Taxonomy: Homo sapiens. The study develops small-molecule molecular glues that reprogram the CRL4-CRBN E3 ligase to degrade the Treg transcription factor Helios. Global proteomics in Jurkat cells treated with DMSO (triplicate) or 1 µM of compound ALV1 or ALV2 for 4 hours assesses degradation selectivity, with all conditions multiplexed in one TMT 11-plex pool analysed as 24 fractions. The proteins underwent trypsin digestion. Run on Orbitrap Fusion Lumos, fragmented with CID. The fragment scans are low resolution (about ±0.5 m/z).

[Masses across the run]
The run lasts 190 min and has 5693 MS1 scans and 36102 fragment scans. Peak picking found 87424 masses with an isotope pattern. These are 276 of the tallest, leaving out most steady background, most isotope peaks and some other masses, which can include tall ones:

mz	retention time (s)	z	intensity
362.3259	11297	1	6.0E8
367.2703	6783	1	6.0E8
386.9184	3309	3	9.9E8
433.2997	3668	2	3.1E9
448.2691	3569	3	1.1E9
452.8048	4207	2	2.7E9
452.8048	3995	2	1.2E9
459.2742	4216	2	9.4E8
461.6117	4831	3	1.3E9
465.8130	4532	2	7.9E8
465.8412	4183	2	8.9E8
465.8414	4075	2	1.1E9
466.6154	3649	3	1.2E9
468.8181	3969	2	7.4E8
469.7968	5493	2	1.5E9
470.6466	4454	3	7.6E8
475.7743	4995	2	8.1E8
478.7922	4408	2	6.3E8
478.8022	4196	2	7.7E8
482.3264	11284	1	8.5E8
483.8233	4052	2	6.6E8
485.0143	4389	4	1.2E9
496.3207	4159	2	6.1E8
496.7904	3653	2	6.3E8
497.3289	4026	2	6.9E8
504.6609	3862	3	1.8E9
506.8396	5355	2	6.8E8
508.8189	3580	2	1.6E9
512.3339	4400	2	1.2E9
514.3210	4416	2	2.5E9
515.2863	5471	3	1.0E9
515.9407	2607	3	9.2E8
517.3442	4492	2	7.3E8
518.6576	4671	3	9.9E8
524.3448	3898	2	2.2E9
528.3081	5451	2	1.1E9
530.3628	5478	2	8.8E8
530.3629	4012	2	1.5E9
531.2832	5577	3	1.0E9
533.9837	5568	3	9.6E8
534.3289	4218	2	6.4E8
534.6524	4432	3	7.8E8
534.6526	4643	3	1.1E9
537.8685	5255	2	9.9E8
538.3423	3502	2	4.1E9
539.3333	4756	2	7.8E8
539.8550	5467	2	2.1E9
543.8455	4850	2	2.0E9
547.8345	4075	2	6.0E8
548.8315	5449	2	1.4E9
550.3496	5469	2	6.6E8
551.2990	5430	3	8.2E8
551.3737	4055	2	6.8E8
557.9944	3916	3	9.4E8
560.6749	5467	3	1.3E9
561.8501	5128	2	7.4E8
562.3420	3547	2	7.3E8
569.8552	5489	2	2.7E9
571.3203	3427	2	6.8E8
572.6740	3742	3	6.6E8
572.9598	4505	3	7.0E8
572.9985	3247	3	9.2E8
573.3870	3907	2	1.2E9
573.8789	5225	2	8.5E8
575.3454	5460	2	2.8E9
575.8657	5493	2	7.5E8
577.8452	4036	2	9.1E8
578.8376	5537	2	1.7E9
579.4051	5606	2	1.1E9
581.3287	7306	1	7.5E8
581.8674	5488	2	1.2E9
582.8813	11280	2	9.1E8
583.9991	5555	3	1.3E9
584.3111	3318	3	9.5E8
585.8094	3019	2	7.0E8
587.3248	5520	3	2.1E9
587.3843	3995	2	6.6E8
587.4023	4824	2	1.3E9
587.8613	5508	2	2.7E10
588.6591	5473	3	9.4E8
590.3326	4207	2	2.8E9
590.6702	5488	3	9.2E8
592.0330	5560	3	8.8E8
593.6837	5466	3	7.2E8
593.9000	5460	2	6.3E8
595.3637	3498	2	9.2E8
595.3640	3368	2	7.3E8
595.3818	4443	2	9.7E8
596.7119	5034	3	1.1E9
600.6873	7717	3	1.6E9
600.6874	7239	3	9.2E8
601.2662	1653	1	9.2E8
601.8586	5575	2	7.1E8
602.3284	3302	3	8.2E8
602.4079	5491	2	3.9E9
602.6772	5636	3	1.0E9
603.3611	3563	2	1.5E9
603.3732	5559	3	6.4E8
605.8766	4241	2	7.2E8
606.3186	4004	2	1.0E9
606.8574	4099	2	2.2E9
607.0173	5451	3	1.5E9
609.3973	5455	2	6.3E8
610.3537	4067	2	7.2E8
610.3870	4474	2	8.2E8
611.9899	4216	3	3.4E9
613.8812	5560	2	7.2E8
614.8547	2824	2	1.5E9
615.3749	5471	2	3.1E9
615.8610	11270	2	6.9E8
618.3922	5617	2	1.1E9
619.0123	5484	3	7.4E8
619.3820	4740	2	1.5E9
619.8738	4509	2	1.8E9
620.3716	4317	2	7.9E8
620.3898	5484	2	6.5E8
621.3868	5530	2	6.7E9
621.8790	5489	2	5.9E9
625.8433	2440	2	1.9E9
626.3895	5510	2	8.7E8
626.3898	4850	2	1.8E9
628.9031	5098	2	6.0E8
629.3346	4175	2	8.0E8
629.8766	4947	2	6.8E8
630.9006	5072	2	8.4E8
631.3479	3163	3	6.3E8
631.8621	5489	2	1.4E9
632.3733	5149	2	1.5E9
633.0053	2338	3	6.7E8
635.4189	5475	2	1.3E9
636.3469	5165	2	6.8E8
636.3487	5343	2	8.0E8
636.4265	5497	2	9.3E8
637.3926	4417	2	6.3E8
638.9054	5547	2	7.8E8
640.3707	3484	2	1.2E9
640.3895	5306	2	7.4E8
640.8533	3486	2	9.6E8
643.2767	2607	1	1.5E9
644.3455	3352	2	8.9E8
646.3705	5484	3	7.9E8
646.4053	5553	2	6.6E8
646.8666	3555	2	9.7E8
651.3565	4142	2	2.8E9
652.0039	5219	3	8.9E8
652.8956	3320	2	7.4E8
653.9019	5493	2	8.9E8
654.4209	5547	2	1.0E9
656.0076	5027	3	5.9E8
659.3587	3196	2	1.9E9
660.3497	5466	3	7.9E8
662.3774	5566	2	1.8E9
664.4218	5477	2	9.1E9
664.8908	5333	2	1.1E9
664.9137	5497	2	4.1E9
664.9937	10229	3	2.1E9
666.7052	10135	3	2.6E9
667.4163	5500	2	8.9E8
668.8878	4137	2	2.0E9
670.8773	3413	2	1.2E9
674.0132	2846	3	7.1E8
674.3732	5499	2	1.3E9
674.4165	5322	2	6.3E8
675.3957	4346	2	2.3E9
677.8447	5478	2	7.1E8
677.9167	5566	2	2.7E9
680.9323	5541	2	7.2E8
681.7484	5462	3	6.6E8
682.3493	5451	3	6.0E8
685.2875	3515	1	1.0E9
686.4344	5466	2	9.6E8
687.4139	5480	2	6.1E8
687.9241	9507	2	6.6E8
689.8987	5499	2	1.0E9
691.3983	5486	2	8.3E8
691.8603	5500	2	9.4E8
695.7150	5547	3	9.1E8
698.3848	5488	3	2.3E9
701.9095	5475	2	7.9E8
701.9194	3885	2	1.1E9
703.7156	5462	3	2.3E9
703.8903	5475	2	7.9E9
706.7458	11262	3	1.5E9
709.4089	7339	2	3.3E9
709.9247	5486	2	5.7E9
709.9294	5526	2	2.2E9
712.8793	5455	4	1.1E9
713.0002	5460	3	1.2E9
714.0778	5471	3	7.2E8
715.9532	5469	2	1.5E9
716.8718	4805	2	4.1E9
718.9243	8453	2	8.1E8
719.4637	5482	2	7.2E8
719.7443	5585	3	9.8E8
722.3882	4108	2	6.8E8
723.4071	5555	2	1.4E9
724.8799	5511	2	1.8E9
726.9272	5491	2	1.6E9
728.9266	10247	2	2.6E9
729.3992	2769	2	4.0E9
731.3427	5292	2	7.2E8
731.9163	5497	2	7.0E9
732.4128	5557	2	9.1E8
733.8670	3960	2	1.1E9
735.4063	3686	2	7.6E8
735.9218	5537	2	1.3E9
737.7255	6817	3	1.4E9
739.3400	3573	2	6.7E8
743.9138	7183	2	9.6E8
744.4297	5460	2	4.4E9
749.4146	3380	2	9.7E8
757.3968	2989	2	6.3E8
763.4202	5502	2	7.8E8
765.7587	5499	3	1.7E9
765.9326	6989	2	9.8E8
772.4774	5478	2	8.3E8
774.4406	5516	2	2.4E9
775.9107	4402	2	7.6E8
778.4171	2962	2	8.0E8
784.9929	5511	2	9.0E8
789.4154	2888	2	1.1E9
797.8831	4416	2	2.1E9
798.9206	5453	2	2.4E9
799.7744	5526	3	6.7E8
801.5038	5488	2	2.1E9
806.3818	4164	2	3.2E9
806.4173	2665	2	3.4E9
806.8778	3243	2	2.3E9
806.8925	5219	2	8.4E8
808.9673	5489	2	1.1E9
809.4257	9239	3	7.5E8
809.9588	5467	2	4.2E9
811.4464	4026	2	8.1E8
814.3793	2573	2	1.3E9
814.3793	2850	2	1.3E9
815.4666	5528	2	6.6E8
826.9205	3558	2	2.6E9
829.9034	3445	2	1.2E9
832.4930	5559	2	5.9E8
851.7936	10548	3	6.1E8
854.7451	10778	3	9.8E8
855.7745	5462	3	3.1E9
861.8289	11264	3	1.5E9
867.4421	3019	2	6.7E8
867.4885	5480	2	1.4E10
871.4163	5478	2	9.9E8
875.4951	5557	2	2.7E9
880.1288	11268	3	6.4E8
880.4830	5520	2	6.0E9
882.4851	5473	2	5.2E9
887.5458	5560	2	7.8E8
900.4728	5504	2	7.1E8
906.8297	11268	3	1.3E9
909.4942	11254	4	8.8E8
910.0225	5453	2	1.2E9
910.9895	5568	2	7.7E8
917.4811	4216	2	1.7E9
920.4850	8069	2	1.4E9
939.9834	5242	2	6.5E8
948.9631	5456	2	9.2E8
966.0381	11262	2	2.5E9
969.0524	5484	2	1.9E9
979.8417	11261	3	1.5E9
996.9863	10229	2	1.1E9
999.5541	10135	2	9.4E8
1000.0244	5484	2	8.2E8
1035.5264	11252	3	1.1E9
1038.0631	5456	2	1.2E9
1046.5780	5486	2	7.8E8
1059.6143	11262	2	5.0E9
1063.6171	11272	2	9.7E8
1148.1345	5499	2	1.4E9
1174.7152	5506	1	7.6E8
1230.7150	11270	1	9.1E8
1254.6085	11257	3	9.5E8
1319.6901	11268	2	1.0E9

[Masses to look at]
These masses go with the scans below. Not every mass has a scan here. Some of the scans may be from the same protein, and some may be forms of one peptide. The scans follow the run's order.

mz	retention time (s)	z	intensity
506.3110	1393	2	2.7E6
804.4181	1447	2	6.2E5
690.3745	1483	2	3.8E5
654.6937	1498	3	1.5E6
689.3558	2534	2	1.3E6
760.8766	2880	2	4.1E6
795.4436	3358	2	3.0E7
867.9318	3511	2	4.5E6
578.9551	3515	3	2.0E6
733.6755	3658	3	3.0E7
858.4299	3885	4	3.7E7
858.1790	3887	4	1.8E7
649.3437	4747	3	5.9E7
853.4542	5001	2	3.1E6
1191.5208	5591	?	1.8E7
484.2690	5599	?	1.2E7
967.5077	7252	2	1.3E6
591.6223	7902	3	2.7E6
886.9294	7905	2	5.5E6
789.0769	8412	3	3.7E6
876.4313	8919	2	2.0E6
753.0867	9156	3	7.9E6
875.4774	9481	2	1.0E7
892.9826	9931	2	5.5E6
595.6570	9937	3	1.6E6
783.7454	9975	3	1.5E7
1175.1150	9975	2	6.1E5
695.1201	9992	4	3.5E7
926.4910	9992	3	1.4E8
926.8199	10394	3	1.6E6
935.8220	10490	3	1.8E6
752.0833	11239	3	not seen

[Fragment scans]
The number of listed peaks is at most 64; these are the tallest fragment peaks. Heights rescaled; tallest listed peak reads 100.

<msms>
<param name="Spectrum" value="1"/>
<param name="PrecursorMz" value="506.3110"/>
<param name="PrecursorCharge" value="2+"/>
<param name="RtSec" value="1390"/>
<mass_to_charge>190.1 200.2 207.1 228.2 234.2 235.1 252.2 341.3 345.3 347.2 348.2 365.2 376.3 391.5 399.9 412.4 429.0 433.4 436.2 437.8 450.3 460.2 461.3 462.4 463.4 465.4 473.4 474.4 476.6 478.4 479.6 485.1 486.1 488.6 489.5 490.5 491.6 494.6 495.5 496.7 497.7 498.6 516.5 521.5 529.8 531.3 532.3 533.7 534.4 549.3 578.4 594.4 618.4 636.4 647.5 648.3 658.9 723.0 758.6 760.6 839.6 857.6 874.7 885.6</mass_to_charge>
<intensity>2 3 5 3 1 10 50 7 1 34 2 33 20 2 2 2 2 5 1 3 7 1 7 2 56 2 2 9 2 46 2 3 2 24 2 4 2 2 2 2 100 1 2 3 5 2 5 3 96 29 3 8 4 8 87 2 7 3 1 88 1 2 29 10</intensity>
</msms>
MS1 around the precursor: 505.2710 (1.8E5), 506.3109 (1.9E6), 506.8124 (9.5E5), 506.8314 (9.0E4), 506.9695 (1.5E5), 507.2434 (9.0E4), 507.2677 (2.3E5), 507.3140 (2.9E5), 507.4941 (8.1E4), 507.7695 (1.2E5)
Peptide: HNLLASK[TMT6plex] [0.99]
Labelled peaks:
parent-H2O++: 497.7
y3+: 534.4
y5+: 760.6
y4+: 647.5
y2+: 463.4
b2+: 252.2
b4+: 478.4
b3-H2O+: 347.2
b3+: 365.2
y6+: 874.7
b5+: 549.3
y1+: 376.3
b2-NH3+: 235.1
b6+: 636.4
b4-NH3+: 461.3
a4+: 450.3
b5-NH3+: 532.3
b6-H2O+: 618.4
y6++: 437.8
y6-NH3+: 857.6
y4+ iso1: 648.3
b4-NH3+ iso1: 462.4

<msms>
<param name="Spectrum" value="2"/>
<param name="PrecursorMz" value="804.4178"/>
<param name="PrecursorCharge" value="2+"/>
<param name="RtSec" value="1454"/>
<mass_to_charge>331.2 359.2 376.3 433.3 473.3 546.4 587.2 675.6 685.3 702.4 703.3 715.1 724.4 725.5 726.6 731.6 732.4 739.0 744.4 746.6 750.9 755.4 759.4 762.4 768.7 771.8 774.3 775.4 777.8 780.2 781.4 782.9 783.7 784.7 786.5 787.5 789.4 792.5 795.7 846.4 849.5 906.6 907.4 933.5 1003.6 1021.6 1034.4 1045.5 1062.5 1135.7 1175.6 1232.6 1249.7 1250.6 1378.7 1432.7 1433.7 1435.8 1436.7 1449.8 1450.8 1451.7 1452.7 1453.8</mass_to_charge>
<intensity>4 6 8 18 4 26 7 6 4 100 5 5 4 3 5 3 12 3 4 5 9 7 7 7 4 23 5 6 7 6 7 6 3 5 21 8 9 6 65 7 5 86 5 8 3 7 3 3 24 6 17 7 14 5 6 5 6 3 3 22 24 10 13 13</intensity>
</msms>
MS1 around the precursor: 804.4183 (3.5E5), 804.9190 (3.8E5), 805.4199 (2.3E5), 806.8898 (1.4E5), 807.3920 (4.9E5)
Peptide: [TMT6plex]-ENNDGSSEIGK[TMT6plex] [0.99]
Labelled peaks:
b4+: 702.4
y7+: 906.6
parent-H2O++: 795.7
y3+: 546.4
b8+: 1062.5
y2+: 433.3
b9+: 1175.6
y10+: 1249.7
y1+: 376.3
b7+: 933.5
y5+: 762.4
y8+: 1021.6
b6+: 846.4
b3+: 587.2
b5+: 759.4
y4+: 675.6
y9+: 1135.7
b4+ iso1: 703.3
y7+ iso1: 907.4
y10+ iso1: 1250.6
y6+: 849.5
b2+: 473.3
b4-NH3+: 685.3
a1+: 331.2
y8-H2O+: 1003.6
b8-NH3+: 1045.5

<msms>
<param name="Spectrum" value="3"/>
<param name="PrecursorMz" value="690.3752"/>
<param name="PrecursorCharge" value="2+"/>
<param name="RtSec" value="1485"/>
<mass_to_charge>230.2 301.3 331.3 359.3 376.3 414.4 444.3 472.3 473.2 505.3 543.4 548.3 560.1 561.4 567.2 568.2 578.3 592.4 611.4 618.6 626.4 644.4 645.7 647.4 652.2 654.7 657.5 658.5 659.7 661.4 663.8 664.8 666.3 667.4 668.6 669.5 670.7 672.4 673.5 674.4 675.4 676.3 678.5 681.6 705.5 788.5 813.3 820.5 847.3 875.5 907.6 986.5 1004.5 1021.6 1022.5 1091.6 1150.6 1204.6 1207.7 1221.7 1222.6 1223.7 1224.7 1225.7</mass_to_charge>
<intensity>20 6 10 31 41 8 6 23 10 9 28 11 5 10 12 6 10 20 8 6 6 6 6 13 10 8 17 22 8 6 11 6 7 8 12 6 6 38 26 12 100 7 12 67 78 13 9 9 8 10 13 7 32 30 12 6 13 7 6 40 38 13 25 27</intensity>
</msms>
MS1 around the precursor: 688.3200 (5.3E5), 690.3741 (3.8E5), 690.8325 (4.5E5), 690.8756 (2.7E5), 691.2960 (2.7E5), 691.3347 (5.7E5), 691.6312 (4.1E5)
Peptide: [TMT6plex]-ENSDLSEK[TMT6plex] [0.99]
Labelled peaks:
b4+: 675.4
y4+: 705.5
parent-H2O++: 681.6
y1+: 376.3
b7+: 1004.5
b1+: 359.3
y7+: 1021.6
b3-NH3+: 543.4
y3+: 592.4
b5+: 788.5
a4+: 647.4
y6+: 907.6
y7+ iso1: 1022.5
b6+: 875.5
a1+: 331.3
y2+: 505.3
y5+: 820.5
b7-H2O+: 986.5
b4+ iso1: 676.3

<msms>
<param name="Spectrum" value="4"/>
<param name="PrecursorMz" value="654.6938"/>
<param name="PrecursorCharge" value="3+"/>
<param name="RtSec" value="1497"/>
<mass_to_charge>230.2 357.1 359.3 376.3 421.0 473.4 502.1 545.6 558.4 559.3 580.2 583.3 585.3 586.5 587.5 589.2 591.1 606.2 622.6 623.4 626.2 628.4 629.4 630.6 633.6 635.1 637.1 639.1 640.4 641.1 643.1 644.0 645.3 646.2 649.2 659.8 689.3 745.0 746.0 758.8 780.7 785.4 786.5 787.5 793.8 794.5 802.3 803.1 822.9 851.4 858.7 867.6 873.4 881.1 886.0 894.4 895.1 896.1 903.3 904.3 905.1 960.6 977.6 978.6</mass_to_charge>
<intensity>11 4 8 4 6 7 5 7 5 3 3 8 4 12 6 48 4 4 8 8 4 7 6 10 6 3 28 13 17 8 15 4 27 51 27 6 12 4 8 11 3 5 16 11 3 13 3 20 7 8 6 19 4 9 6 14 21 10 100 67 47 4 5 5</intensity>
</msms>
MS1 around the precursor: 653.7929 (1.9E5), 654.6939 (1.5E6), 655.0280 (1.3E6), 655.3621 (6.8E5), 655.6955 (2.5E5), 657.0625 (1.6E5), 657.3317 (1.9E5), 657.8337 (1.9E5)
Peptide: [TMT6plex]-ENLAESSK[TMT6plex]PTAGGSR [0.99]
Labelled peaks:
y10++: 589.2
y7+: 645.3
b4-NH3+: 640.4
b5+: 786.5
b14++: 894.4
b3+: 586.5
y12++: 689.3
b10++: 758.8
b2+: 473.4
y9++: 545.6
a3+: 558.4
y8++: 502.1
y4+: 376.3
b6+: 873.4
b7+: 960.6

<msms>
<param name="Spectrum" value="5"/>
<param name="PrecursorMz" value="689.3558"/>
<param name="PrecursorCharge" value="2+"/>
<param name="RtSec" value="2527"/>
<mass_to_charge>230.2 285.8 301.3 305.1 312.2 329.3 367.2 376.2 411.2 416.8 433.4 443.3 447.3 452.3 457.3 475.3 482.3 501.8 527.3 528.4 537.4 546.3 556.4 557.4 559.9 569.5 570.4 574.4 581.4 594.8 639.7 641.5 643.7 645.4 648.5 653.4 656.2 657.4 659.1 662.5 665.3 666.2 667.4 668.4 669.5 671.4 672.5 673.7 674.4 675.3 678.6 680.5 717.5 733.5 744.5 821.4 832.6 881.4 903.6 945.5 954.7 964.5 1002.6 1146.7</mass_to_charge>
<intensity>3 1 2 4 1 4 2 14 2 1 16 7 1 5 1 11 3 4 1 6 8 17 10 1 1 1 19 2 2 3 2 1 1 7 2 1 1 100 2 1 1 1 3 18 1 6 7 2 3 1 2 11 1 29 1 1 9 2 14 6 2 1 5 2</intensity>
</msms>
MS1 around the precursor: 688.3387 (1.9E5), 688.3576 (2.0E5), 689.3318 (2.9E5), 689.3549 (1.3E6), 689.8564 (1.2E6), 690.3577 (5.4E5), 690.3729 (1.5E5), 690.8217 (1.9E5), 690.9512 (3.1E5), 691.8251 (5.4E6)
Peptide: [Acetyl]-M[Oxidation]DAVAVYHGK[TMT6plex] [0.99]
Labelled peaks:
y4+: 733.5
y3+: 570.4
b5+: 546.3
y2+: 433.4
y6+: 903.6
b3+: 376.2
parent-H2O++: 680.5
b4+: 475.3
y5+: 832.6
y8++: 537.4
b6+: 645.4
b8+: 945.5
y6++: 452.3
b2+: 305.1

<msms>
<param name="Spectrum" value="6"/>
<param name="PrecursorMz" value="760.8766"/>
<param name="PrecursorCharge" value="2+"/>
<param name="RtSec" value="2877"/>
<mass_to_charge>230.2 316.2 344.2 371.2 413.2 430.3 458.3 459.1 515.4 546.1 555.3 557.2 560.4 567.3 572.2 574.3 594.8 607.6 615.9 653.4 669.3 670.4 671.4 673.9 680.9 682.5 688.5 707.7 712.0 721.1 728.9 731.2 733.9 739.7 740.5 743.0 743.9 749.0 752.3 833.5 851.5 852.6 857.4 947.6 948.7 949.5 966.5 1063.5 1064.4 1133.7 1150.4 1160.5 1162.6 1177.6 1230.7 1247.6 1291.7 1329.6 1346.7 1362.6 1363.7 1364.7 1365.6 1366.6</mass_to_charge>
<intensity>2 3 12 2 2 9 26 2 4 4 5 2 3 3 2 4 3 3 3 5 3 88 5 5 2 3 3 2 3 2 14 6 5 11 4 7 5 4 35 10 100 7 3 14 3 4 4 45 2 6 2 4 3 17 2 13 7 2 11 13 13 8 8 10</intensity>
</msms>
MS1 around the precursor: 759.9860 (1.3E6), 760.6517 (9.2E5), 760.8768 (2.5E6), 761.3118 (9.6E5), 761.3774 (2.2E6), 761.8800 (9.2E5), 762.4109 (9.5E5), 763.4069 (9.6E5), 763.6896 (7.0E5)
Peptide: [TMT6plex]-NNPDYNWNVR [0.99]
Labelled peaks:
y6+: 851.5
b4+: 670.4
y8+: 1063.5
parent-H2O++: 752.3
b2+: 458.3
y9+: 1177.6
b6+: 947.6
b8+: 1247.6
b1+: 344.2
b9+: 1346.7
b5+: 833.5
a2+: 430.3
y6+ iso1: 852.6
b7+: 1133.7
b3+: 555.3
b4-NH3+: 653.4
y4+: 574.3
y7-NH3+: 949.5
y7+: 966.5
y9-NH3+: 1160.5
y5+: 688.5
b6+ iso1: 948.7
a1+: 316.2
y3-NH3+: 371.2
b9-NH3+: 1329.6
b2+ iso1: 459.1
b8-NH3+: 1230.7
y8+ iso1: 1064.4

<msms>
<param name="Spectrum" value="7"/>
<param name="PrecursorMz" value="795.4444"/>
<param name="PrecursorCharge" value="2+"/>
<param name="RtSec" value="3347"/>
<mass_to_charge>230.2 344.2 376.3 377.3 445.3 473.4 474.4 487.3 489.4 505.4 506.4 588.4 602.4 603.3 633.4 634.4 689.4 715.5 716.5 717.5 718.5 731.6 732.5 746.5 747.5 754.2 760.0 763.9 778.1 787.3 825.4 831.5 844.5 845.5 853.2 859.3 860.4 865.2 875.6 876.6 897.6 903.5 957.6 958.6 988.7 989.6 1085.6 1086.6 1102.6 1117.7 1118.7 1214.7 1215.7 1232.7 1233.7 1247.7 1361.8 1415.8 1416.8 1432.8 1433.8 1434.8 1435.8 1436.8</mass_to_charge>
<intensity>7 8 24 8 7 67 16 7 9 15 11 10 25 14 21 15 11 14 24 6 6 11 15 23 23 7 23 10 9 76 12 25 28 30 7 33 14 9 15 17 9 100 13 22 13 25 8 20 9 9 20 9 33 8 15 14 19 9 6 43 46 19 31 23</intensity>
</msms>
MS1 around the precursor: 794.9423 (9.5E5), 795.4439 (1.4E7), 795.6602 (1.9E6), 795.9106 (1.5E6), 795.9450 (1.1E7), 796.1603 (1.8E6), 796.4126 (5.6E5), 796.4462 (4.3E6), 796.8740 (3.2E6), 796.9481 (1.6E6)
Peptide: [TMT6plex]-NEELEIQEK[TMT6plex] [0.99]
Labelled peaks:
parent-NH3++: 787.3
b2+: 473.4
b5+: 844.5
b3+: 602.4
y1+: 376.3
y4+: 746.5
y3+: 633.4
b2+ iso1: 474.4
y5+: 875.6
y2+: 505.4
b4+: 715.5
b6+: 957.6
y6+: 988.7
y7+: 1117.7
b8+: 1214.7
b1+: 344.2
b7+: 1085.6
y1+ iso1: 377.3
a2+: 445.3
y2-H2O+: 487.3

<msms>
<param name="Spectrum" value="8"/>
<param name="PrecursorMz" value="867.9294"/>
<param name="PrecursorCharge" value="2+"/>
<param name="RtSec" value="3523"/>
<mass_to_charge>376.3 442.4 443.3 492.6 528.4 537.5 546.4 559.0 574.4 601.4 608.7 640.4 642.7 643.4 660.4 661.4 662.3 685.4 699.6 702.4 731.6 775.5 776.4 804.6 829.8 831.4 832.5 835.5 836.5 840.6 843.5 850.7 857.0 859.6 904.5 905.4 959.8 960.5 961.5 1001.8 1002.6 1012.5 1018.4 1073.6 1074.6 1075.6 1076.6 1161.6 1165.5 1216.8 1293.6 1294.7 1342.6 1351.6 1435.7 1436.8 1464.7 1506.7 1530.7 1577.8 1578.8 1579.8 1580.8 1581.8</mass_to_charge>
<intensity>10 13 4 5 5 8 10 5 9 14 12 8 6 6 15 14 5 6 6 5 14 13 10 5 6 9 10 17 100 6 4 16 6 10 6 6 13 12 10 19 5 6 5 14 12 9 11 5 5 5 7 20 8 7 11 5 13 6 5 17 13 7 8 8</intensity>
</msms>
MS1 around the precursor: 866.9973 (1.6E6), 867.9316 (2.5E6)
Peptide: [TMT6plex]-AGSEQEEGFEGLPR [0.90]
Labelled peaks:
y7+: 775.5
y4+: 442.4
b7+: 960.5
a4+: 546.4
b6+: 831.4
b4+: 574.4
b10+: 1293.6
y8+: 904.5
b5-NH3+: 685.4
b5+: 702.4
y10+: 1161.6
y4+ iso1: 443.3

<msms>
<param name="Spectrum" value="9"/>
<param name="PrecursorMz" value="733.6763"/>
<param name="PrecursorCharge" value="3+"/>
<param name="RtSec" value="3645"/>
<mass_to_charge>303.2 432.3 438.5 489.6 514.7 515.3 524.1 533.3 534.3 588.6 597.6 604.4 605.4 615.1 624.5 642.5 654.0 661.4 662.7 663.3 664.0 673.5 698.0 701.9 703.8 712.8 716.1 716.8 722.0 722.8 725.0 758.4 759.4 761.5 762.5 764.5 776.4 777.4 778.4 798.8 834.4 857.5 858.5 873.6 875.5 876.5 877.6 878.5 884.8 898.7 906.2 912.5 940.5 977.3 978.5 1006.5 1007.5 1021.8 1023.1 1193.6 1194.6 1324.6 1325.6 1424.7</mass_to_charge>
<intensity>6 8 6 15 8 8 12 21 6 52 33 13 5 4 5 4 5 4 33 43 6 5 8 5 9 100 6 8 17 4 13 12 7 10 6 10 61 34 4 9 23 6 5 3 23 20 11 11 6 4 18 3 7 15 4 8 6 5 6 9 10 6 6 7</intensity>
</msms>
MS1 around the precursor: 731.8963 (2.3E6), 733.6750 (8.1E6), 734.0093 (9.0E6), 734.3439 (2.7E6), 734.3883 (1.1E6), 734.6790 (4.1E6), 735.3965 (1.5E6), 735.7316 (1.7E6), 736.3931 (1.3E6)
Peptide: [TMT6plex]-MAETVDTSEMVN[Deamidated]GATEQR [0.98]
Labelled peaks:
b11++: 712.8
y7+: 776.4
b9-H2O++: 588.6
y7+ iso1: 777.4
b9++: 597.6
y12++ or b10++: 662.7
y8+: 875.5
y4+: 533.3
y5+: 604.4
y7-H2O+: 758.4
b5+: 761.5
b13++: 798.8
b9+: 1193.6
y9+: 1006.5
y4-H2O+: 515.3
y3+ or b2+: 432.3
y8-H2O+: 857.5
y4+ iso1: 534.3
y2+: 303.2
b5+ iso1: 762.5
y9+ iso1: 1007.5
y8++: 438.5
b10+: 1324.6
y5+ iso1: 605.4
y6+: 661.4

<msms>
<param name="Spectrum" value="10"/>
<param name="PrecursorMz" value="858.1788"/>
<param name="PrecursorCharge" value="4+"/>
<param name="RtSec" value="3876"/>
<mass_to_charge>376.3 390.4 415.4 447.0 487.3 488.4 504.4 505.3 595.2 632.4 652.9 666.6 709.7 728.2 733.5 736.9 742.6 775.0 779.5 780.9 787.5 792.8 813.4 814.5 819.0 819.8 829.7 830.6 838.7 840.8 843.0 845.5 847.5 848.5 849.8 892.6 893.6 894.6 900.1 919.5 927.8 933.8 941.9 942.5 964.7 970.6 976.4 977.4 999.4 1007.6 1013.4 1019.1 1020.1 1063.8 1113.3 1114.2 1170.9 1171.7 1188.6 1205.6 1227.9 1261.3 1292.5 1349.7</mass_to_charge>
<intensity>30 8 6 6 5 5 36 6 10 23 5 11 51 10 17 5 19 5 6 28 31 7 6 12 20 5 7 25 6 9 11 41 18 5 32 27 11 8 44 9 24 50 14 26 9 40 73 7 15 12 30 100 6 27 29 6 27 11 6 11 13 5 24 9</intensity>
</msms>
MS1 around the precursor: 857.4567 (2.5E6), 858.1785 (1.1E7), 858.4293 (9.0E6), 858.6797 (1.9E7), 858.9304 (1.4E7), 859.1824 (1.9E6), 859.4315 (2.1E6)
Peptide: [TMT6plex]-EEPGHIPTQHVEEAVNEVDNENTQQK[TMT6plex] [0.99]
Labelled peaks:
b25+++: 1019.1
y6+ or b24+++: 976.4
b17+++: 709.7
b23+++: 933.8
b22+++: 900.1
y2+: 504.4
y1+: 376.3
b18++: 1113.3
y18+++ or b19+++: 780.9
b17++: 1063.8
b14++ or b6+: 892.6
y18++ or b19++: 1170.9
y5-NH3+: 830.6
b21++: 1292.5
y3+: 632.4
b20+++: 819.0
b18+++: 742.6
y5+: 847.5
y4+: 733.5
b16++: 999.4
b15++: 941.9
b20++: 1227.9
y19+++: 814.5
b16+++: 666.6
y8+: 1205.6
b11++: 728.2
b5++: 390.4
b6++: 447.0
y8-NH3+: 1188.6
b5+: 779.5
y2+ iso1: 505.3
y2-NH3+: 487.3
y5+ iso1: 848.5
y9++: 652.9

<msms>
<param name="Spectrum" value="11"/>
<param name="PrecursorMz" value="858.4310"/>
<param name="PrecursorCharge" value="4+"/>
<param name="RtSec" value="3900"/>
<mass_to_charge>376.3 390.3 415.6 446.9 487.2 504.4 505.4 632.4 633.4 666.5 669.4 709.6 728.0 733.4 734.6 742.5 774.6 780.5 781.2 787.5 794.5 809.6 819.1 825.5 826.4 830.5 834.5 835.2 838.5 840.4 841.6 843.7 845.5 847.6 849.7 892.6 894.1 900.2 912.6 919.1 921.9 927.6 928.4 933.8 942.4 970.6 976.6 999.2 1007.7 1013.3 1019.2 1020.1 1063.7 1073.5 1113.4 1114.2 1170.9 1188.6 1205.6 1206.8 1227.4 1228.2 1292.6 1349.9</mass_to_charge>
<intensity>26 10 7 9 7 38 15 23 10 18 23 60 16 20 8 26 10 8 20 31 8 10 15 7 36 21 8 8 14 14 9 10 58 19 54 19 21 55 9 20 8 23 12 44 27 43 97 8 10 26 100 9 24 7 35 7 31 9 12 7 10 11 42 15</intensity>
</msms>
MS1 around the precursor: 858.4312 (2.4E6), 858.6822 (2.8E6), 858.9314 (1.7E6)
Peptide: [TMT6plex]-EEPGHIPTQHVEEAVNEVDNENTQQK[TMT6plex] with an M+1 precursor [0.95]
Labelled peaks:
b25+++: 1019.2
y6+: 976.6
b17+++: 709.6
b22+++: 900.2
b21++: 1292.6
y2+: 504.4
b18++: 1113.4
y18++ or b19++: 1170.9
b15++: 942.4
b18+++: 742.5
y1+: 376.3
b17++: 1063.7
y3+: 632.4
y5-NH3+: 830.5
y4+: 733.4
b14++ or b6+: 892.6
y5+: 847.6
b11++: 728.0
b20+++: 819.1
y2+ iso1: 505.4
y8+: 1205.6
y11++: 774.6
y3+ iso1: 633.4
b5++: 390.3
b6++: 446.9
y8-NH3+: 1188.6
b16++: 999.2
y4+ iso1: 734.6
y2-NH3+: 487.2
y8+ iso1: 1206.8

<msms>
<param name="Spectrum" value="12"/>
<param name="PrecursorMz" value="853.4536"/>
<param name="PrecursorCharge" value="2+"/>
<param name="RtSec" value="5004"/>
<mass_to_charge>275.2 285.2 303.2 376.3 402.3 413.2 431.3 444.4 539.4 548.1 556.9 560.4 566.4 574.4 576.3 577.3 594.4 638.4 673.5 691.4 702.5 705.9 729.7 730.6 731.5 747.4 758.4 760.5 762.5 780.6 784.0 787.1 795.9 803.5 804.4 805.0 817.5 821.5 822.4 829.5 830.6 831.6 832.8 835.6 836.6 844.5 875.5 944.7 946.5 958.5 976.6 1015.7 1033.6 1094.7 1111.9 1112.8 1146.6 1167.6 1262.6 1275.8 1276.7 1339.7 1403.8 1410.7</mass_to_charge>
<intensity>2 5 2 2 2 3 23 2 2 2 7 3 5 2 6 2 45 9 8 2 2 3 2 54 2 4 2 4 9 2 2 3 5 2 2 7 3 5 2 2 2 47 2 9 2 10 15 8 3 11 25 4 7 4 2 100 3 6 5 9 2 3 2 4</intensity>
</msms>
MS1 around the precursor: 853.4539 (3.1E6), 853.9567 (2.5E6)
Peptide: [Acetyl]-PYQYPALTPEQK[TMT6plex] [0.99]
Labelled peaks:
y8+: 1112.8
y4+: 730.6
y5+: 831.6
b4+: 594.4
b8+: 976.6
b3+: 431.3
b7+: 875.5
b8-H2O+: 958.5
parent-H2O++: 844.5
y9+: 1275.8
y9++: 638.4
b6+: 762.5
b5-H2O+: 673.5
y6+: 944.7
y8++: 556.9
b4-H2O+: 576.3
b2-H2O+: 285.2
a4+: 566.4
y7+: 1015.7
y8-H2O+: 1094.7
b3-H2O+: 413.2
y4+ iso1: 731.5
y1+: 376.3
y11++: 784.0
b2+: 303.2
y9+ iso1: 1276.7
b5+: 691.4

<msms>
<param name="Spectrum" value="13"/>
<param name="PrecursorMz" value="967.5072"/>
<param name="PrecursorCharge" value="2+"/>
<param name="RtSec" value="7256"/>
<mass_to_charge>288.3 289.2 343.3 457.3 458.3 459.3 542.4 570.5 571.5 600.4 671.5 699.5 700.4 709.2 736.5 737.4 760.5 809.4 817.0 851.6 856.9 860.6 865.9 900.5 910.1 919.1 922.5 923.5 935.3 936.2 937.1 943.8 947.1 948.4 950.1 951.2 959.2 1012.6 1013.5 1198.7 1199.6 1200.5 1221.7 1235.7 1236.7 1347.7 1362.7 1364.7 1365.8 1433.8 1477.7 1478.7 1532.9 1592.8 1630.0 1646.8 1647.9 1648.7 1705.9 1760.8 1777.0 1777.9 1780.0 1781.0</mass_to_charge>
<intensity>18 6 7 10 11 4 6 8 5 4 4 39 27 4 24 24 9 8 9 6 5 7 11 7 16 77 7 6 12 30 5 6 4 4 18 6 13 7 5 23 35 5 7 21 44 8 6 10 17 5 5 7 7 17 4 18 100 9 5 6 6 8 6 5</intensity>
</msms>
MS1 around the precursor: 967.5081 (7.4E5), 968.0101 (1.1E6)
Peptide: [TMT6plex]-LNIQ[Deamidated]PSEADYAVDIR [0.95]
Labelled peaks:
b4+: 699.5
y6+: 736.5
b9+: 1198.7
y11+: 1235.7
b13+: 1646.8
y2+: 288.3
b2+: 457.3
y12+: 1364.7
b3+: 570.5
y12-NH3+: 1347.7
b7+: 1012.6
y8+: 922.5
b1+: 343.3
y7+: 851.6
a3+: 542.4
y13+: 1477.7
b7+ iso1: 1013.5
a4+: 671.5

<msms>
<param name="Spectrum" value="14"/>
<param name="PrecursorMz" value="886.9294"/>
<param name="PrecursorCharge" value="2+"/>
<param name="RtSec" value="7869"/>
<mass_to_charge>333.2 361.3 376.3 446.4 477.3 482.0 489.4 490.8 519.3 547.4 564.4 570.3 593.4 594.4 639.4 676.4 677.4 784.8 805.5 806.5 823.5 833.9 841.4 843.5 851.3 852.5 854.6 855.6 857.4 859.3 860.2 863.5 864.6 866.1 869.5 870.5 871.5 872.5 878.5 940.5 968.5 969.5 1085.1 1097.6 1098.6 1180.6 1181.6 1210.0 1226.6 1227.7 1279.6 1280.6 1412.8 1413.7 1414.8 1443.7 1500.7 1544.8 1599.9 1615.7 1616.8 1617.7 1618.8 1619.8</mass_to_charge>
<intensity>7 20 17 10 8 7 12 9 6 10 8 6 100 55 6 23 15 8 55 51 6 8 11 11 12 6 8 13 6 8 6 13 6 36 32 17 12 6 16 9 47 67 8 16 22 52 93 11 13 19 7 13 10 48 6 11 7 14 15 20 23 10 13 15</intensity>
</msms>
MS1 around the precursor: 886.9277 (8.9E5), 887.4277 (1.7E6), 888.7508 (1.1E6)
Peptide: [TMT6plex]-MWEEYPDVYGVR [0.99]
Labelled peaks:
y5+: 593.4
y7+ or b4+: 805.5
b7+: 1180.6
y8+ or b5+: 968.5
b3+: 676.4
b1+: 361.3
y9+: 1097.6
y10+: 1226.6
y11+: 1412.8
b2+: 547.4
a5+: 940.5
y4-NH3+: 477.3
a1+: 333.2
b8+: 1279.6
a2+: 519.3

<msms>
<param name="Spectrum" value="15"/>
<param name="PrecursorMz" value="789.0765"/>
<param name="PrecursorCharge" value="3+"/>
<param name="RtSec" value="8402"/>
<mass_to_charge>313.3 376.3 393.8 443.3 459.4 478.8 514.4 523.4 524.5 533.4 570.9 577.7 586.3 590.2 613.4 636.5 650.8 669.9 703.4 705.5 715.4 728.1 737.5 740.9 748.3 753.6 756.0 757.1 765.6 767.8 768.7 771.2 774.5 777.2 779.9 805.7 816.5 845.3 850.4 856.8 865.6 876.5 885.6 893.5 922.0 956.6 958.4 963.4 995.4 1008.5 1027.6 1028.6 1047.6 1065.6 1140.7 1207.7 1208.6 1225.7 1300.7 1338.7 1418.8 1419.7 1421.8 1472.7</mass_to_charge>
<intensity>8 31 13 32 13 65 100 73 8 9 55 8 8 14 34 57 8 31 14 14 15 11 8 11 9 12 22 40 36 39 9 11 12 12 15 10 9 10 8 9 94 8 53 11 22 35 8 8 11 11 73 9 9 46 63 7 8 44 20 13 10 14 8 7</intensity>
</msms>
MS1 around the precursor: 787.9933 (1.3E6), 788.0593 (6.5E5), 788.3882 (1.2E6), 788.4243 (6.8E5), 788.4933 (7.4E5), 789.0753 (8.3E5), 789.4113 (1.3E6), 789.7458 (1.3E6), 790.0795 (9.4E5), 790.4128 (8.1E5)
Peptide: [TMT6plex]-ELNEAVAALC[Carbamidomethyl]GDQEIM[Oxidation]K[TMT6plex] [0.99]
Labelled peaks:
b8++: 514.4
b14++: 865.6
y2+: 523.4
b8+: 1027.6
b7++: 478.8
b9+: 1140.7
y3+: 636.5
b9++: 570.9
b6+: 885.6
y7+: 1065.6
y8+: 1225.7
y4+: 765.6
b7+: 956.6
y8++: 613.4
b6++: 443.3
y1+: 376.3
y9++: 669.9
b15++: 922.0
b10+: 1300.7
b4+: 715.4
y10++: 705.5
y9+: 1338.7
b5++: 393.8
y6+: 1008.5
y11++: 740.9
y5+: 893.5
b12-H2O++: 728.1
y7++: 533.4
b8+ iso1: 1028.6
y7-H2O+: 1047.6
y2+ iso1: 524.5
b10++: 650.8
y8-NH3+: 1208.6
y5-NH3+: 876.5
b3+: 586.3
b12+: 1472.7
y8-H2O+: 1207.7

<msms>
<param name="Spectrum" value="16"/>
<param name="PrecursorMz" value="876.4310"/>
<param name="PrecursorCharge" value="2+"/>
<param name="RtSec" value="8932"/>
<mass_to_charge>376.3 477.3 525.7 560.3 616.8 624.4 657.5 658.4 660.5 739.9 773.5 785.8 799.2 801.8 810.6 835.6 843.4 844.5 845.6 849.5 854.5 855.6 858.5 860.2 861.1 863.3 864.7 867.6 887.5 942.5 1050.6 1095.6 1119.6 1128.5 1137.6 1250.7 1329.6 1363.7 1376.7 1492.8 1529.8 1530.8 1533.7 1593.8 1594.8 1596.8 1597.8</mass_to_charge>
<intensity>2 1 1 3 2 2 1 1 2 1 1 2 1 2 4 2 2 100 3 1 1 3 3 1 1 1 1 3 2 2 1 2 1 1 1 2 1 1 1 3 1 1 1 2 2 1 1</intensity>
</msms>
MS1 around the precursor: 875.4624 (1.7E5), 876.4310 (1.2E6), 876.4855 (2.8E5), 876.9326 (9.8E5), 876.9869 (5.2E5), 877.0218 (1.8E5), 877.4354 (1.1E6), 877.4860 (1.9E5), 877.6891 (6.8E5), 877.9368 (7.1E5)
Peptide: [TMT6plex]-EM[Oxidation]C[Carbamidomethyl]FEWFTK[TMT6plex] [0.90]
Labelled peaks:
y4+: 810.6
parent-H2O++: 867.6
b5+: 942.5
y3+: 624.4

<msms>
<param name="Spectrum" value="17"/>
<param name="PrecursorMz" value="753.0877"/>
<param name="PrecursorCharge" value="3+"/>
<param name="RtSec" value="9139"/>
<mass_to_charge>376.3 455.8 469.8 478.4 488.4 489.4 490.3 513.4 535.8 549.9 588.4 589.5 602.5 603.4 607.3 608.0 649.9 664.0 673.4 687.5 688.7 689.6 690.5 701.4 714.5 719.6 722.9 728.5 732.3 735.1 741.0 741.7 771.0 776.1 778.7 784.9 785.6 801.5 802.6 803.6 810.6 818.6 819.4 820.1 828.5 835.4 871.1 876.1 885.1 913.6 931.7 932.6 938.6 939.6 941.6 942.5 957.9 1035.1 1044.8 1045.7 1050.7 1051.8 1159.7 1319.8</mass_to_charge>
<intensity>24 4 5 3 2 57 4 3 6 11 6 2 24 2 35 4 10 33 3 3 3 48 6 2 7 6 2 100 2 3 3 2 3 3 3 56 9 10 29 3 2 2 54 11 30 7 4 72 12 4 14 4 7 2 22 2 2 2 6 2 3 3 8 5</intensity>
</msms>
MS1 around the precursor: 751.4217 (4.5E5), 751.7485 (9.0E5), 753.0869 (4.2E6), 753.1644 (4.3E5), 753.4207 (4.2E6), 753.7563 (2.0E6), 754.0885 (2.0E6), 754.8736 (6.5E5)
Peptide: [TMT6plex]-LAVC[Carbamidomethyl]QHC[Carbamidomethyl]DLELSILK[TMT6plex] [0.99]
Labelled peaks:
b10++: 728.5
b13-H2O++: 876.1
y2+: 489.4
b11++: 784.9
b12-H2O++: 819.4
y4+: 689.6
b8++: 607.3
b9++: 664.0
b12++: 828.5
y5+: 802.6
y3+: 602.5
y1+: 376.3
b14++: 941.6
y6+: 931.7
b13++: 885.1
b7++: 549.9
b5+: 801.5
y8+: 1159.7
b6+: 938.6
y4+ iso1: 690.5
y7+: 1044.8
b6++: 469.8
y9+: 1319.8
y2+ iso1: 490.3
b3+: 513.4
y5+ iso1: 803.6
b4+: 673.4
y3+ iso1: 603.4
y7+ iso1: 1045.7
b6+ iso1: 939.6

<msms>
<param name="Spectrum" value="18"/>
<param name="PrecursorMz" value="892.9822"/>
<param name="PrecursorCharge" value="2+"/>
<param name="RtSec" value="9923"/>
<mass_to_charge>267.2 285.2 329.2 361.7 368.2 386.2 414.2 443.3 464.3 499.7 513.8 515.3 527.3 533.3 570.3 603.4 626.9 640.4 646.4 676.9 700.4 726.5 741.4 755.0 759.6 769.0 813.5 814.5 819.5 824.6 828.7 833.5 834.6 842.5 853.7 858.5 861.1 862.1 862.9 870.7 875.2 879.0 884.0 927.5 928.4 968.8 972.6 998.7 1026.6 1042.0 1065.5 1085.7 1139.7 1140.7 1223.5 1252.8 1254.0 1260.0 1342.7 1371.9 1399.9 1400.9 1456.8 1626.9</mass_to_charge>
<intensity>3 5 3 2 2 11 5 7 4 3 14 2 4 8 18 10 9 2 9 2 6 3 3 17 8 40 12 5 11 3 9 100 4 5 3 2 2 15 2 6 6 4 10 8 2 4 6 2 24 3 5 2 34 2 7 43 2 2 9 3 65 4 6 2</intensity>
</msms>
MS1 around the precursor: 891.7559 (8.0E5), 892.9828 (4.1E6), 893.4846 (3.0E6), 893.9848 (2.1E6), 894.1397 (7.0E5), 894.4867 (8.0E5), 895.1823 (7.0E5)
Peptide: [TMT6plex]-VNPC[Carbamidomethyl]IGGVILFHET [0.99]
Labelled peaks:
b13++: 833.5
b11+: 1399.9
b10+: 1252.8
b12++: 769.0
b9+: 1139.7
b8+: 1026.6
b5+: 813.5
y3+: 386.2
parent-H2O++: 884.0
y5+: 646.4
y12+: 1342.7
b7+: 927.5
y4+: 533.3
y6+: 759.6
b2+: 443.3
y9+: 972.6
y13+: 1456.8
b4+: 700.4
a6+: 842.5
b5+ iso1: 814.5
b11+ iso1: 1400.9
b1+: 329.2
a11+: 1371.9
y6-H2O+: 741.4
y3-H2O+: 368.2
b7+ iso1: 928.4
y10+: 1085.7
y4-H2O+: 515.3
y7+: 858.5
b10+ iso1: 1254.0
b9+ iso1: 1140.7

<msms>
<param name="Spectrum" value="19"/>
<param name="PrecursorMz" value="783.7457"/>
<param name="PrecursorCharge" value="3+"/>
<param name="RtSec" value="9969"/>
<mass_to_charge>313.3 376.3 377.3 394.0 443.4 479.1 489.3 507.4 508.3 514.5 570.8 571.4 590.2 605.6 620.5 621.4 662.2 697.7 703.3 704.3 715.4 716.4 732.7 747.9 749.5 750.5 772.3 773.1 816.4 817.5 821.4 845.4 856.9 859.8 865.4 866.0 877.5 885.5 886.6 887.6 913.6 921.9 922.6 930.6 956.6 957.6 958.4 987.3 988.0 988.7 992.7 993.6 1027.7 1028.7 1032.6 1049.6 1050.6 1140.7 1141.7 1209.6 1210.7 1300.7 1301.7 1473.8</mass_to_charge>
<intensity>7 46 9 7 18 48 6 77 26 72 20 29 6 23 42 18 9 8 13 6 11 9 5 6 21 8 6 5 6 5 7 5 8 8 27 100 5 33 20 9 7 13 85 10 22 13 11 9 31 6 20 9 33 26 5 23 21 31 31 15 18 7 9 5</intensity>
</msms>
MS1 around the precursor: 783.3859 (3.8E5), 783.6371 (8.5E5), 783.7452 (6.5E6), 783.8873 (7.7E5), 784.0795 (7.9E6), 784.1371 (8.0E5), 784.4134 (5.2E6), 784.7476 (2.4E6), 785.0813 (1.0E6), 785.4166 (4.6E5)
Against scan 15, this peptide measures about 15.99 Da lighter. Recurring here: scan 15's b8+, b8++, b9+, b9++, b10+, b14++, b15++ and y1+. Moved by the same mass: that scan's y2+ to 507.4, y3+ to 620.5, y4+ to 749.5, y5+ to 877.5, y6+ to 992.7.
Peptide: [TMT6plex]-ELNEAVAALC[Carbamidomethyl]GDQEIMK[TMT6plex] [0.99]
Labelled peaks:
y2+: 507.4
b8++: 514.5
b7++: 479.1
y1+: 376.3
y3+: 620.5
b6+: 885.5
b8+: 1027.7
b9+: 1140.7
b14++: 865.4
b8+ iso1: 1028.7
y2+ iso1: 508.3
y7+: 1049.6
y8++: 605.6
b7+: 956.6
y4+: 749.5
y6+: 992.7
b9++: 570.8
b6+ iso1: 886.6
y3+ iso1: 621.4
b6++: 443.4
y8+: 1209.6
b7+ iso1: 957.6
b15++: 921.9
b4+: 715.4
y15-H2O++: 930.6
y1+ iso1: 377.3
y6+ iso1: 993.6
y16-H2O++ or b16++: 987.3
y9++: 662.2
y4+ iso1: 750.5
y10++: 697.7
b10+: 1300.7
y2-H2O+: 489.3
y7-NH3+: 1032.6
y5+: 877.5

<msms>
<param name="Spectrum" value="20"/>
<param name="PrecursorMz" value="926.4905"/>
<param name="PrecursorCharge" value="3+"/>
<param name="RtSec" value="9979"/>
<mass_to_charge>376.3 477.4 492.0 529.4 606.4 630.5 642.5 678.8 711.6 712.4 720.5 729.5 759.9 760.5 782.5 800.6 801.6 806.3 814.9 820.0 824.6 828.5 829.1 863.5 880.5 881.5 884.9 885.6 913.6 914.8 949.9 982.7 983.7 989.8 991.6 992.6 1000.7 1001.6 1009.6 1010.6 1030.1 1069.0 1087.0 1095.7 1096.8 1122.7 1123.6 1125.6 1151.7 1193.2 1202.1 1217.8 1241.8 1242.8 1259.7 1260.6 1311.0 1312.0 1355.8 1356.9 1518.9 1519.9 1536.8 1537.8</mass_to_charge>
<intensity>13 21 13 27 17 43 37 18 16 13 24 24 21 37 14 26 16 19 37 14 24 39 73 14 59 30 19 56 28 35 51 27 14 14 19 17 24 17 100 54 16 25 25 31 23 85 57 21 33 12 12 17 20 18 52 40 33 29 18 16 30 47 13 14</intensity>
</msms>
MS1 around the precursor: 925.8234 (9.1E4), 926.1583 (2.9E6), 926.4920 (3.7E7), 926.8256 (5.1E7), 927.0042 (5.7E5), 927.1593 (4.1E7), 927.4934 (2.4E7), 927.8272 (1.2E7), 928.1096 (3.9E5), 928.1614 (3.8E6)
Peptide: [TMT6plex]-DALLSALSIQNYHLEC[Carbamidomethyl]NETK[TMT6plex] [0.99]
Labelled peaks:
y6+: 1009.6
y7+: 1122.7
y5+: 880.5
y7+ iso1: 1123.6
y6+ iso1: 1010.6
y8+: 1259.7
b15++: 949.9
y8++: 630.5
y8+ iso1: 1260.6
b13++: 828.5
b4+: 642.5
b9-H2O+: 1095.7
b12+: 1518.9
y5+ iso1: 881.5
b7+: 913.6
b8-H2O+: 982.7
b3+: 529.4
b6+: 800.6
y16++: 1069.0
b17++: 1087.0
b5+: 729.5
y4+: 720.5
b8+: 1000.7
b9-H2O+ iso1: 1096.8
y2+: 477.4
b12++ or y10-H2O++: 759.9
b10+: 1241.8
b14++: 884.9
y6-H2O+: 991.6
b11+: 1355.8
b11++: 678.8
b10+ iso1: 1242.8
b8+ iso1: 1001.6
y3+: 606.4
b11+ iso1: 1356.9
b6+ iso1: 801.6
b6-H2O+: 782.5
b8-H2O+ iso1: 983.7
y14++: 989.8
y5-NH3+: 863.5
y10+ iso1: 1537.8
y1+: 376.3
y10+: 1536.8
b19++: 1202.1

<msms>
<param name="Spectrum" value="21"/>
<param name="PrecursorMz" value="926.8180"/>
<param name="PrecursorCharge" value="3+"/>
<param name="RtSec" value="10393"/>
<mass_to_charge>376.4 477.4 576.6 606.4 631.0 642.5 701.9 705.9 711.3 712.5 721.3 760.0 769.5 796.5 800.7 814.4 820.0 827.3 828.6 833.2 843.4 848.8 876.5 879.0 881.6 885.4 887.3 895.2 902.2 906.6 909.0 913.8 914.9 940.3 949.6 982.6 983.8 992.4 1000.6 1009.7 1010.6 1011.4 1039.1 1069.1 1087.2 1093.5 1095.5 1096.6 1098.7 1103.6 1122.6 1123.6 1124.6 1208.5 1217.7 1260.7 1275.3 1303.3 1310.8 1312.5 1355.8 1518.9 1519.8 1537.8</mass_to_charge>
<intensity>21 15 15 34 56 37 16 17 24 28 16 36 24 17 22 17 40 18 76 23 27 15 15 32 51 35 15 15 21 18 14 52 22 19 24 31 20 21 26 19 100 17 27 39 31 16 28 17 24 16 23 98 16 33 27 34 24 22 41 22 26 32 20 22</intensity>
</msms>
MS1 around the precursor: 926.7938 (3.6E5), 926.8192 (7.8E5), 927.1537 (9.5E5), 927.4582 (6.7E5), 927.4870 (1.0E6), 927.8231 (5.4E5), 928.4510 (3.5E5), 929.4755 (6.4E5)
Compared with scan 20, the neutral mass is about 0.98 Da heavier. Recurring here: scan 20's b14++, b15++, b17++, y1+, y2+, y3+, y8++ and y16++.
Peptide: [TMT6plex]-DALLSALSIQNYHLEC[Carbamidomethyl]N[Deamidated]ETK[TMT6plex] [0.99]
Labelled peaks:
y6+: 1010.6
y7+: 1123.6
b13++: 828.6
y8++: 631.0
y5+: 881.6
y16++: 1069.1
b4+: 642.5
b12++: 760.0
b14++: 885.4
y3+: 606.4
y8+: 1260.7
b12+: 1518.9
b17++: 1087.2
y9++ or b5-NH3+: 712.5
y19++: 1217.7
b11+: 1355.8
b8+: 1000.6
b15++: 949.6
y10++: 769.5
y10+: 1537.8
b6+: 800.7
y1+: 376.4
b12+ iso1: 1519.8
y6+ iso1: 1011.4
y7+ iso1: 1124.6
y2+: 477.4

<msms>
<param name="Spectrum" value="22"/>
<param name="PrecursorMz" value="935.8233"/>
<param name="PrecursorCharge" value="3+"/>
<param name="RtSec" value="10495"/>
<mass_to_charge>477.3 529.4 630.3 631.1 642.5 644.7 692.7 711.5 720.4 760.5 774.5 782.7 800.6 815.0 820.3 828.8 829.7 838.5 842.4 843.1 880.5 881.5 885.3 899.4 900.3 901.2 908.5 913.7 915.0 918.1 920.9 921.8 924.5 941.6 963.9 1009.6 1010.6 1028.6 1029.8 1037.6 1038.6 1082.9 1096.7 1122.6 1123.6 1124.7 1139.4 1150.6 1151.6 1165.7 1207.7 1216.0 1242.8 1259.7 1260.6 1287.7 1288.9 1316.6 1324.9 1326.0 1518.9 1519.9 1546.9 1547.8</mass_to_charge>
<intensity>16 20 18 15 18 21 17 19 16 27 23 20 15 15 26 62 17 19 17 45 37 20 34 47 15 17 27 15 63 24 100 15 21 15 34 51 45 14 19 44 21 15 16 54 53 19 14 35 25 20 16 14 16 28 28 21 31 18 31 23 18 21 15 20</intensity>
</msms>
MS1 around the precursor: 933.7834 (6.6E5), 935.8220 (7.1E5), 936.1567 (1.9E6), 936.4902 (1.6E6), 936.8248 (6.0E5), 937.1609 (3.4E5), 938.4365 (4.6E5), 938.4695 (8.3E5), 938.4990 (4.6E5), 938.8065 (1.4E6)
Relative to scan 20, this peptide measures about 28.00 Da heavier. The peaks in common include scan 20's b7+, y2+, y4+, y5+, y6+, y7+, y8+ and y8++. Moved by the same mass, divided by the ion's charge: scan 20's b8+ to 1028.6, b11++ to 692.7, b12+ to 1546.9, b13++ to 842.4, b15++ to 963.9.
Peptide: [TMT6plex]-DALLSALS[Formyl]IQNYHLEC[Carbamidomethyl]NETK[TMT6plex] [0.55] / [TMT6plex]-DALLS[Formyl]ALSIQNYHLEC[Carbamidomethyl]NETK[TMT6plex] [0.30] / another sequence or form [0.15]
Labelled peaks under the best match:
y7+: 1122.6
y6+: 1009.6
b14++: 899.4
y5+: 880.5
b15++: 963.9
y8+: 1259.7
b3+: 529.4
y5+ iso1: 881.5
b5-H2O+: 711.5
b4+: 642.5
y8++: 630.3
b13++: 842.4
b11++: 692.7
y2+: 477.3
y4+: 720.4
b7+: 913.7
b6+: 800.6
y16++: 1082.9
b12+: 1546.9
b19++: 1216.0
b8+: 1028.6
y17++: 1139.4

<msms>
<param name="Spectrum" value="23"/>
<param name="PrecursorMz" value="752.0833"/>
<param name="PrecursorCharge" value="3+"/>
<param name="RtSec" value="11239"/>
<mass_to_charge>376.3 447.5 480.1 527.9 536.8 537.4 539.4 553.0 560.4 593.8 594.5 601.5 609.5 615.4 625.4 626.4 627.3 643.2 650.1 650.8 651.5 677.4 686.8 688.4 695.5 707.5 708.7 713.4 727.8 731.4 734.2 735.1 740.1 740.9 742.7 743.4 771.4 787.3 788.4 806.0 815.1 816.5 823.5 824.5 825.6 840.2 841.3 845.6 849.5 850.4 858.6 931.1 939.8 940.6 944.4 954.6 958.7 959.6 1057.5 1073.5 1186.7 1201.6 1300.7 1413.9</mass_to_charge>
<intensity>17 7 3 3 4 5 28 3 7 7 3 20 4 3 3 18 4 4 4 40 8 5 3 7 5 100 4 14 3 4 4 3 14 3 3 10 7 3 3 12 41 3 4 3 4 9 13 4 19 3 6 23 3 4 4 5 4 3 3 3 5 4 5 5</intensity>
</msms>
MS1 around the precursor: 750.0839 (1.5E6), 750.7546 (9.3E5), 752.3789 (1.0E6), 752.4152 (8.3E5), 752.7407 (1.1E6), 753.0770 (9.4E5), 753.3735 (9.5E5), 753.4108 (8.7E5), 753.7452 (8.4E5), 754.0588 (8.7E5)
Peptide: [TMT6plex]-NASLQDTLEVLQSSYK[TMT6plex] [0.99]
Labelled peaks:
b11++: 707.5
b13++: 815.1
b10++: 650.8
y2+: 539.4
b15-H2O++: 931.1
b9++: 601.5
b14-H2O++: 849.5
y3+: 626.4
y1+: 376.3
y4+: 713.4
y5+ or b6-NH3+: 841.3
b13-H2O++: 806.0
b5+: 743.4
y4-H2O+: 695.5
b11+: 1413.9
y6+: 954.6
b10+: 1300.7
y3+ iso1: 627.3
b9+: 1201.6
b8++: 536.8
y5-H2O+: 823.5
b4+: 615.4

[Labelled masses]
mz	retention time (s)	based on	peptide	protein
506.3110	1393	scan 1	HNLLASK[TMT6plex]	SPTBN1
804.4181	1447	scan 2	[TMT6plex]-ENNDGSSEIGK[TMT6plex]	CLSPN
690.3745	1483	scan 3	[TMT6plex]-ENSDLSEK[TMT6plex]	CENPF
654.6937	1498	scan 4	[TMT6plex]-ENLAESSK[TMT6plex]PTAGGSR	CENPF
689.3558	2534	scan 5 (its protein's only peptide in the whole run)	[Acetyl]-M[Oxidation]DAVAVYHGK[TMT6plex]	SH2D1A (rests on one peptide)
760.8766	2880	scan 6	[TMT6plex]-NNPDYNWNVR	CHD2
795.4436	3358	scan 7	[TMT6plex]-NEELEIQEK[TMT6plex]	CLSPN
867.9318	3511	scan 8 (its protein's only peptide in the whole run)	[TMT6plex]-AGSEQEEGFEGLPR	TRPM2 (rests on one peptide)
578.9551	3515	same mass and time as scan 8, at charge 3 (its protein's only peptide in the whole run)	[TMT6plex]-AGSEQEEGFEGLPR	TRPM2 (rests on one peptide)
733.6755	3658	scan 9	[TMT6plex]-MAETVDTSEMVN[Deamidated]GATEQR	SPTBN1
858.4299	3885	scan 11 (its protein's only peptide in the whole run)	[TMT6plex]-EEPGHIPTQHVEEAVNEVDNENTQQK[TMT6plex] with an M+1 precursor	LCOR (rests on one peptide)
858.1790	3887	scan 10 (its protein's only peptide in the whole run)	[TMT6plex]-EEPGHIPTQHVEEAVNEVDNENTQQK[TMT6plex]	LCOR (rests on one peptide)
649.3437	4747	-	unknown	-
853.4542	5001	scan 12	[Acetyl]-PYQYPALTPEQK[TMT6plex]	ALDOA
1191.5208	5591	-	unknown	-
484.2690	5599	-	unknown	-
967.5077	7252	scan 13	[TMT6plex]-LNIQ[Deamidated]PSEADYAVDIR	UGGT1
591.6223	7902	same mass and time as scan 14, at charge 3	[TMT6plex]-MWEEYPDVYGVR	CHD2
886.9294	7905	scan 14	[TMT6plex]-MWEEYPDVYGVR	CHD2
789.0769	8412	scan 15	[TMT6plex]-ELNEAVAALC[Carbamidomethyl]GDQEIM[Oxidation]K[TMT6plex]	CENPF
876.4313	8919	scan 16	[TMT6plex]-EM[Oxidation]C[Carbamidomethyl]FEWFTK[TMT6plex]	USP24
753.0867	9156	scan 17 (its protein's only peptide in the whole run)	[TMT6plex]-LAVC[Carbamidomethyl]QHC[Carbamidomethyl]DLELSILK[TMT6plex]	TRAFD1 (rests on one peptide)
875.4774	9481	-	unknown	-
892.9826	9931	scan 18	[TMT6plex]-VNPC[Carbamidomethyl]IGGVILFHET	ALDOA
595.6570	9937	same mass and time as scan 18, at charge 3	[TMT6plex]-VNPC[Carbamidomethyl]IGGVILFHET	ALDOA
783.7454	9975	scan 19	[TMT6plex]-ELNEAVAALC[Carbamidomethyl]GDQEIMK[TMT6plex]	CENPF
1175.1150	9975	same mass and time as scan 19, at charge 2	[TMT6plex]-ELNEAVAALC[Carbamidomethyl]GDQEIMK[TMT6plex]	CENPF
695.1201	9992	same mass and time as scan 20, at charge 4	[TMT6plex]-DALLSALSIQNYHLEC[Carbamidomethyl]NETK[TMT6plex]	SPTBN1
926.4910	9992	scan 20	[TMT6plex]-DALLSALSIQNYHLEC[Carbamidomethyl]NETK[TMT6plex]	SPTBN1
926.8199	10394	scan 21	[TMT6plex]-DALLSALSIQNYHLEC[Carbamidomethyl]N[Deamidated]ETK[TMT6plex]	SPTBN1
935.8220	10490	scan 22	[TMT6plex]-DALLSALS[Formyl]IQNYHLEC[Carbamidomethyl]NETK[TMT6plex] (site uncertain)	SPTBN1
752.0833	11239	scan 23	[TMT6plex]-NASLQDTLEVLQSSYK[TMT6plex]	CENPF

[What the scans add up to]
- Scans 1, 9, 20, 21 and 22: 3 peptides of Spectrin beta chain, non-erythrocytic 1 (SPTBN1, Q01082). These scans cover residues 949-968, 1479-1485 and 2141-2158 of its 2364 residues.
- Scans 2 and 7: 2 peptides of Claspin (CLSPN, Q9HAW4). These scans cover residues 404-412 and 698-708 of its 1339 residues.
- Scans 3, 4, 15, 19 and 23: 4 peptides of Centromere protein F (CENPF, P49454). These scans cover residues 1838-1845, 2267-2283, 2576-2591 and 3030-3044 of its 3114 residues.
- Scans 6 and 14: 2 peptides of Chromodomain-helicase-DNA-binding protein 2 (CHD2, O14647). These scans cover residues 99-110 and 1817-1826 of its 1828 residues.
- Scans 12 and 18: 2 peptides of Fructose-bisphosphate aldolase A (ALDOA, P04075). These scans cover residues 2-13 and 70-83 of its 364 residues.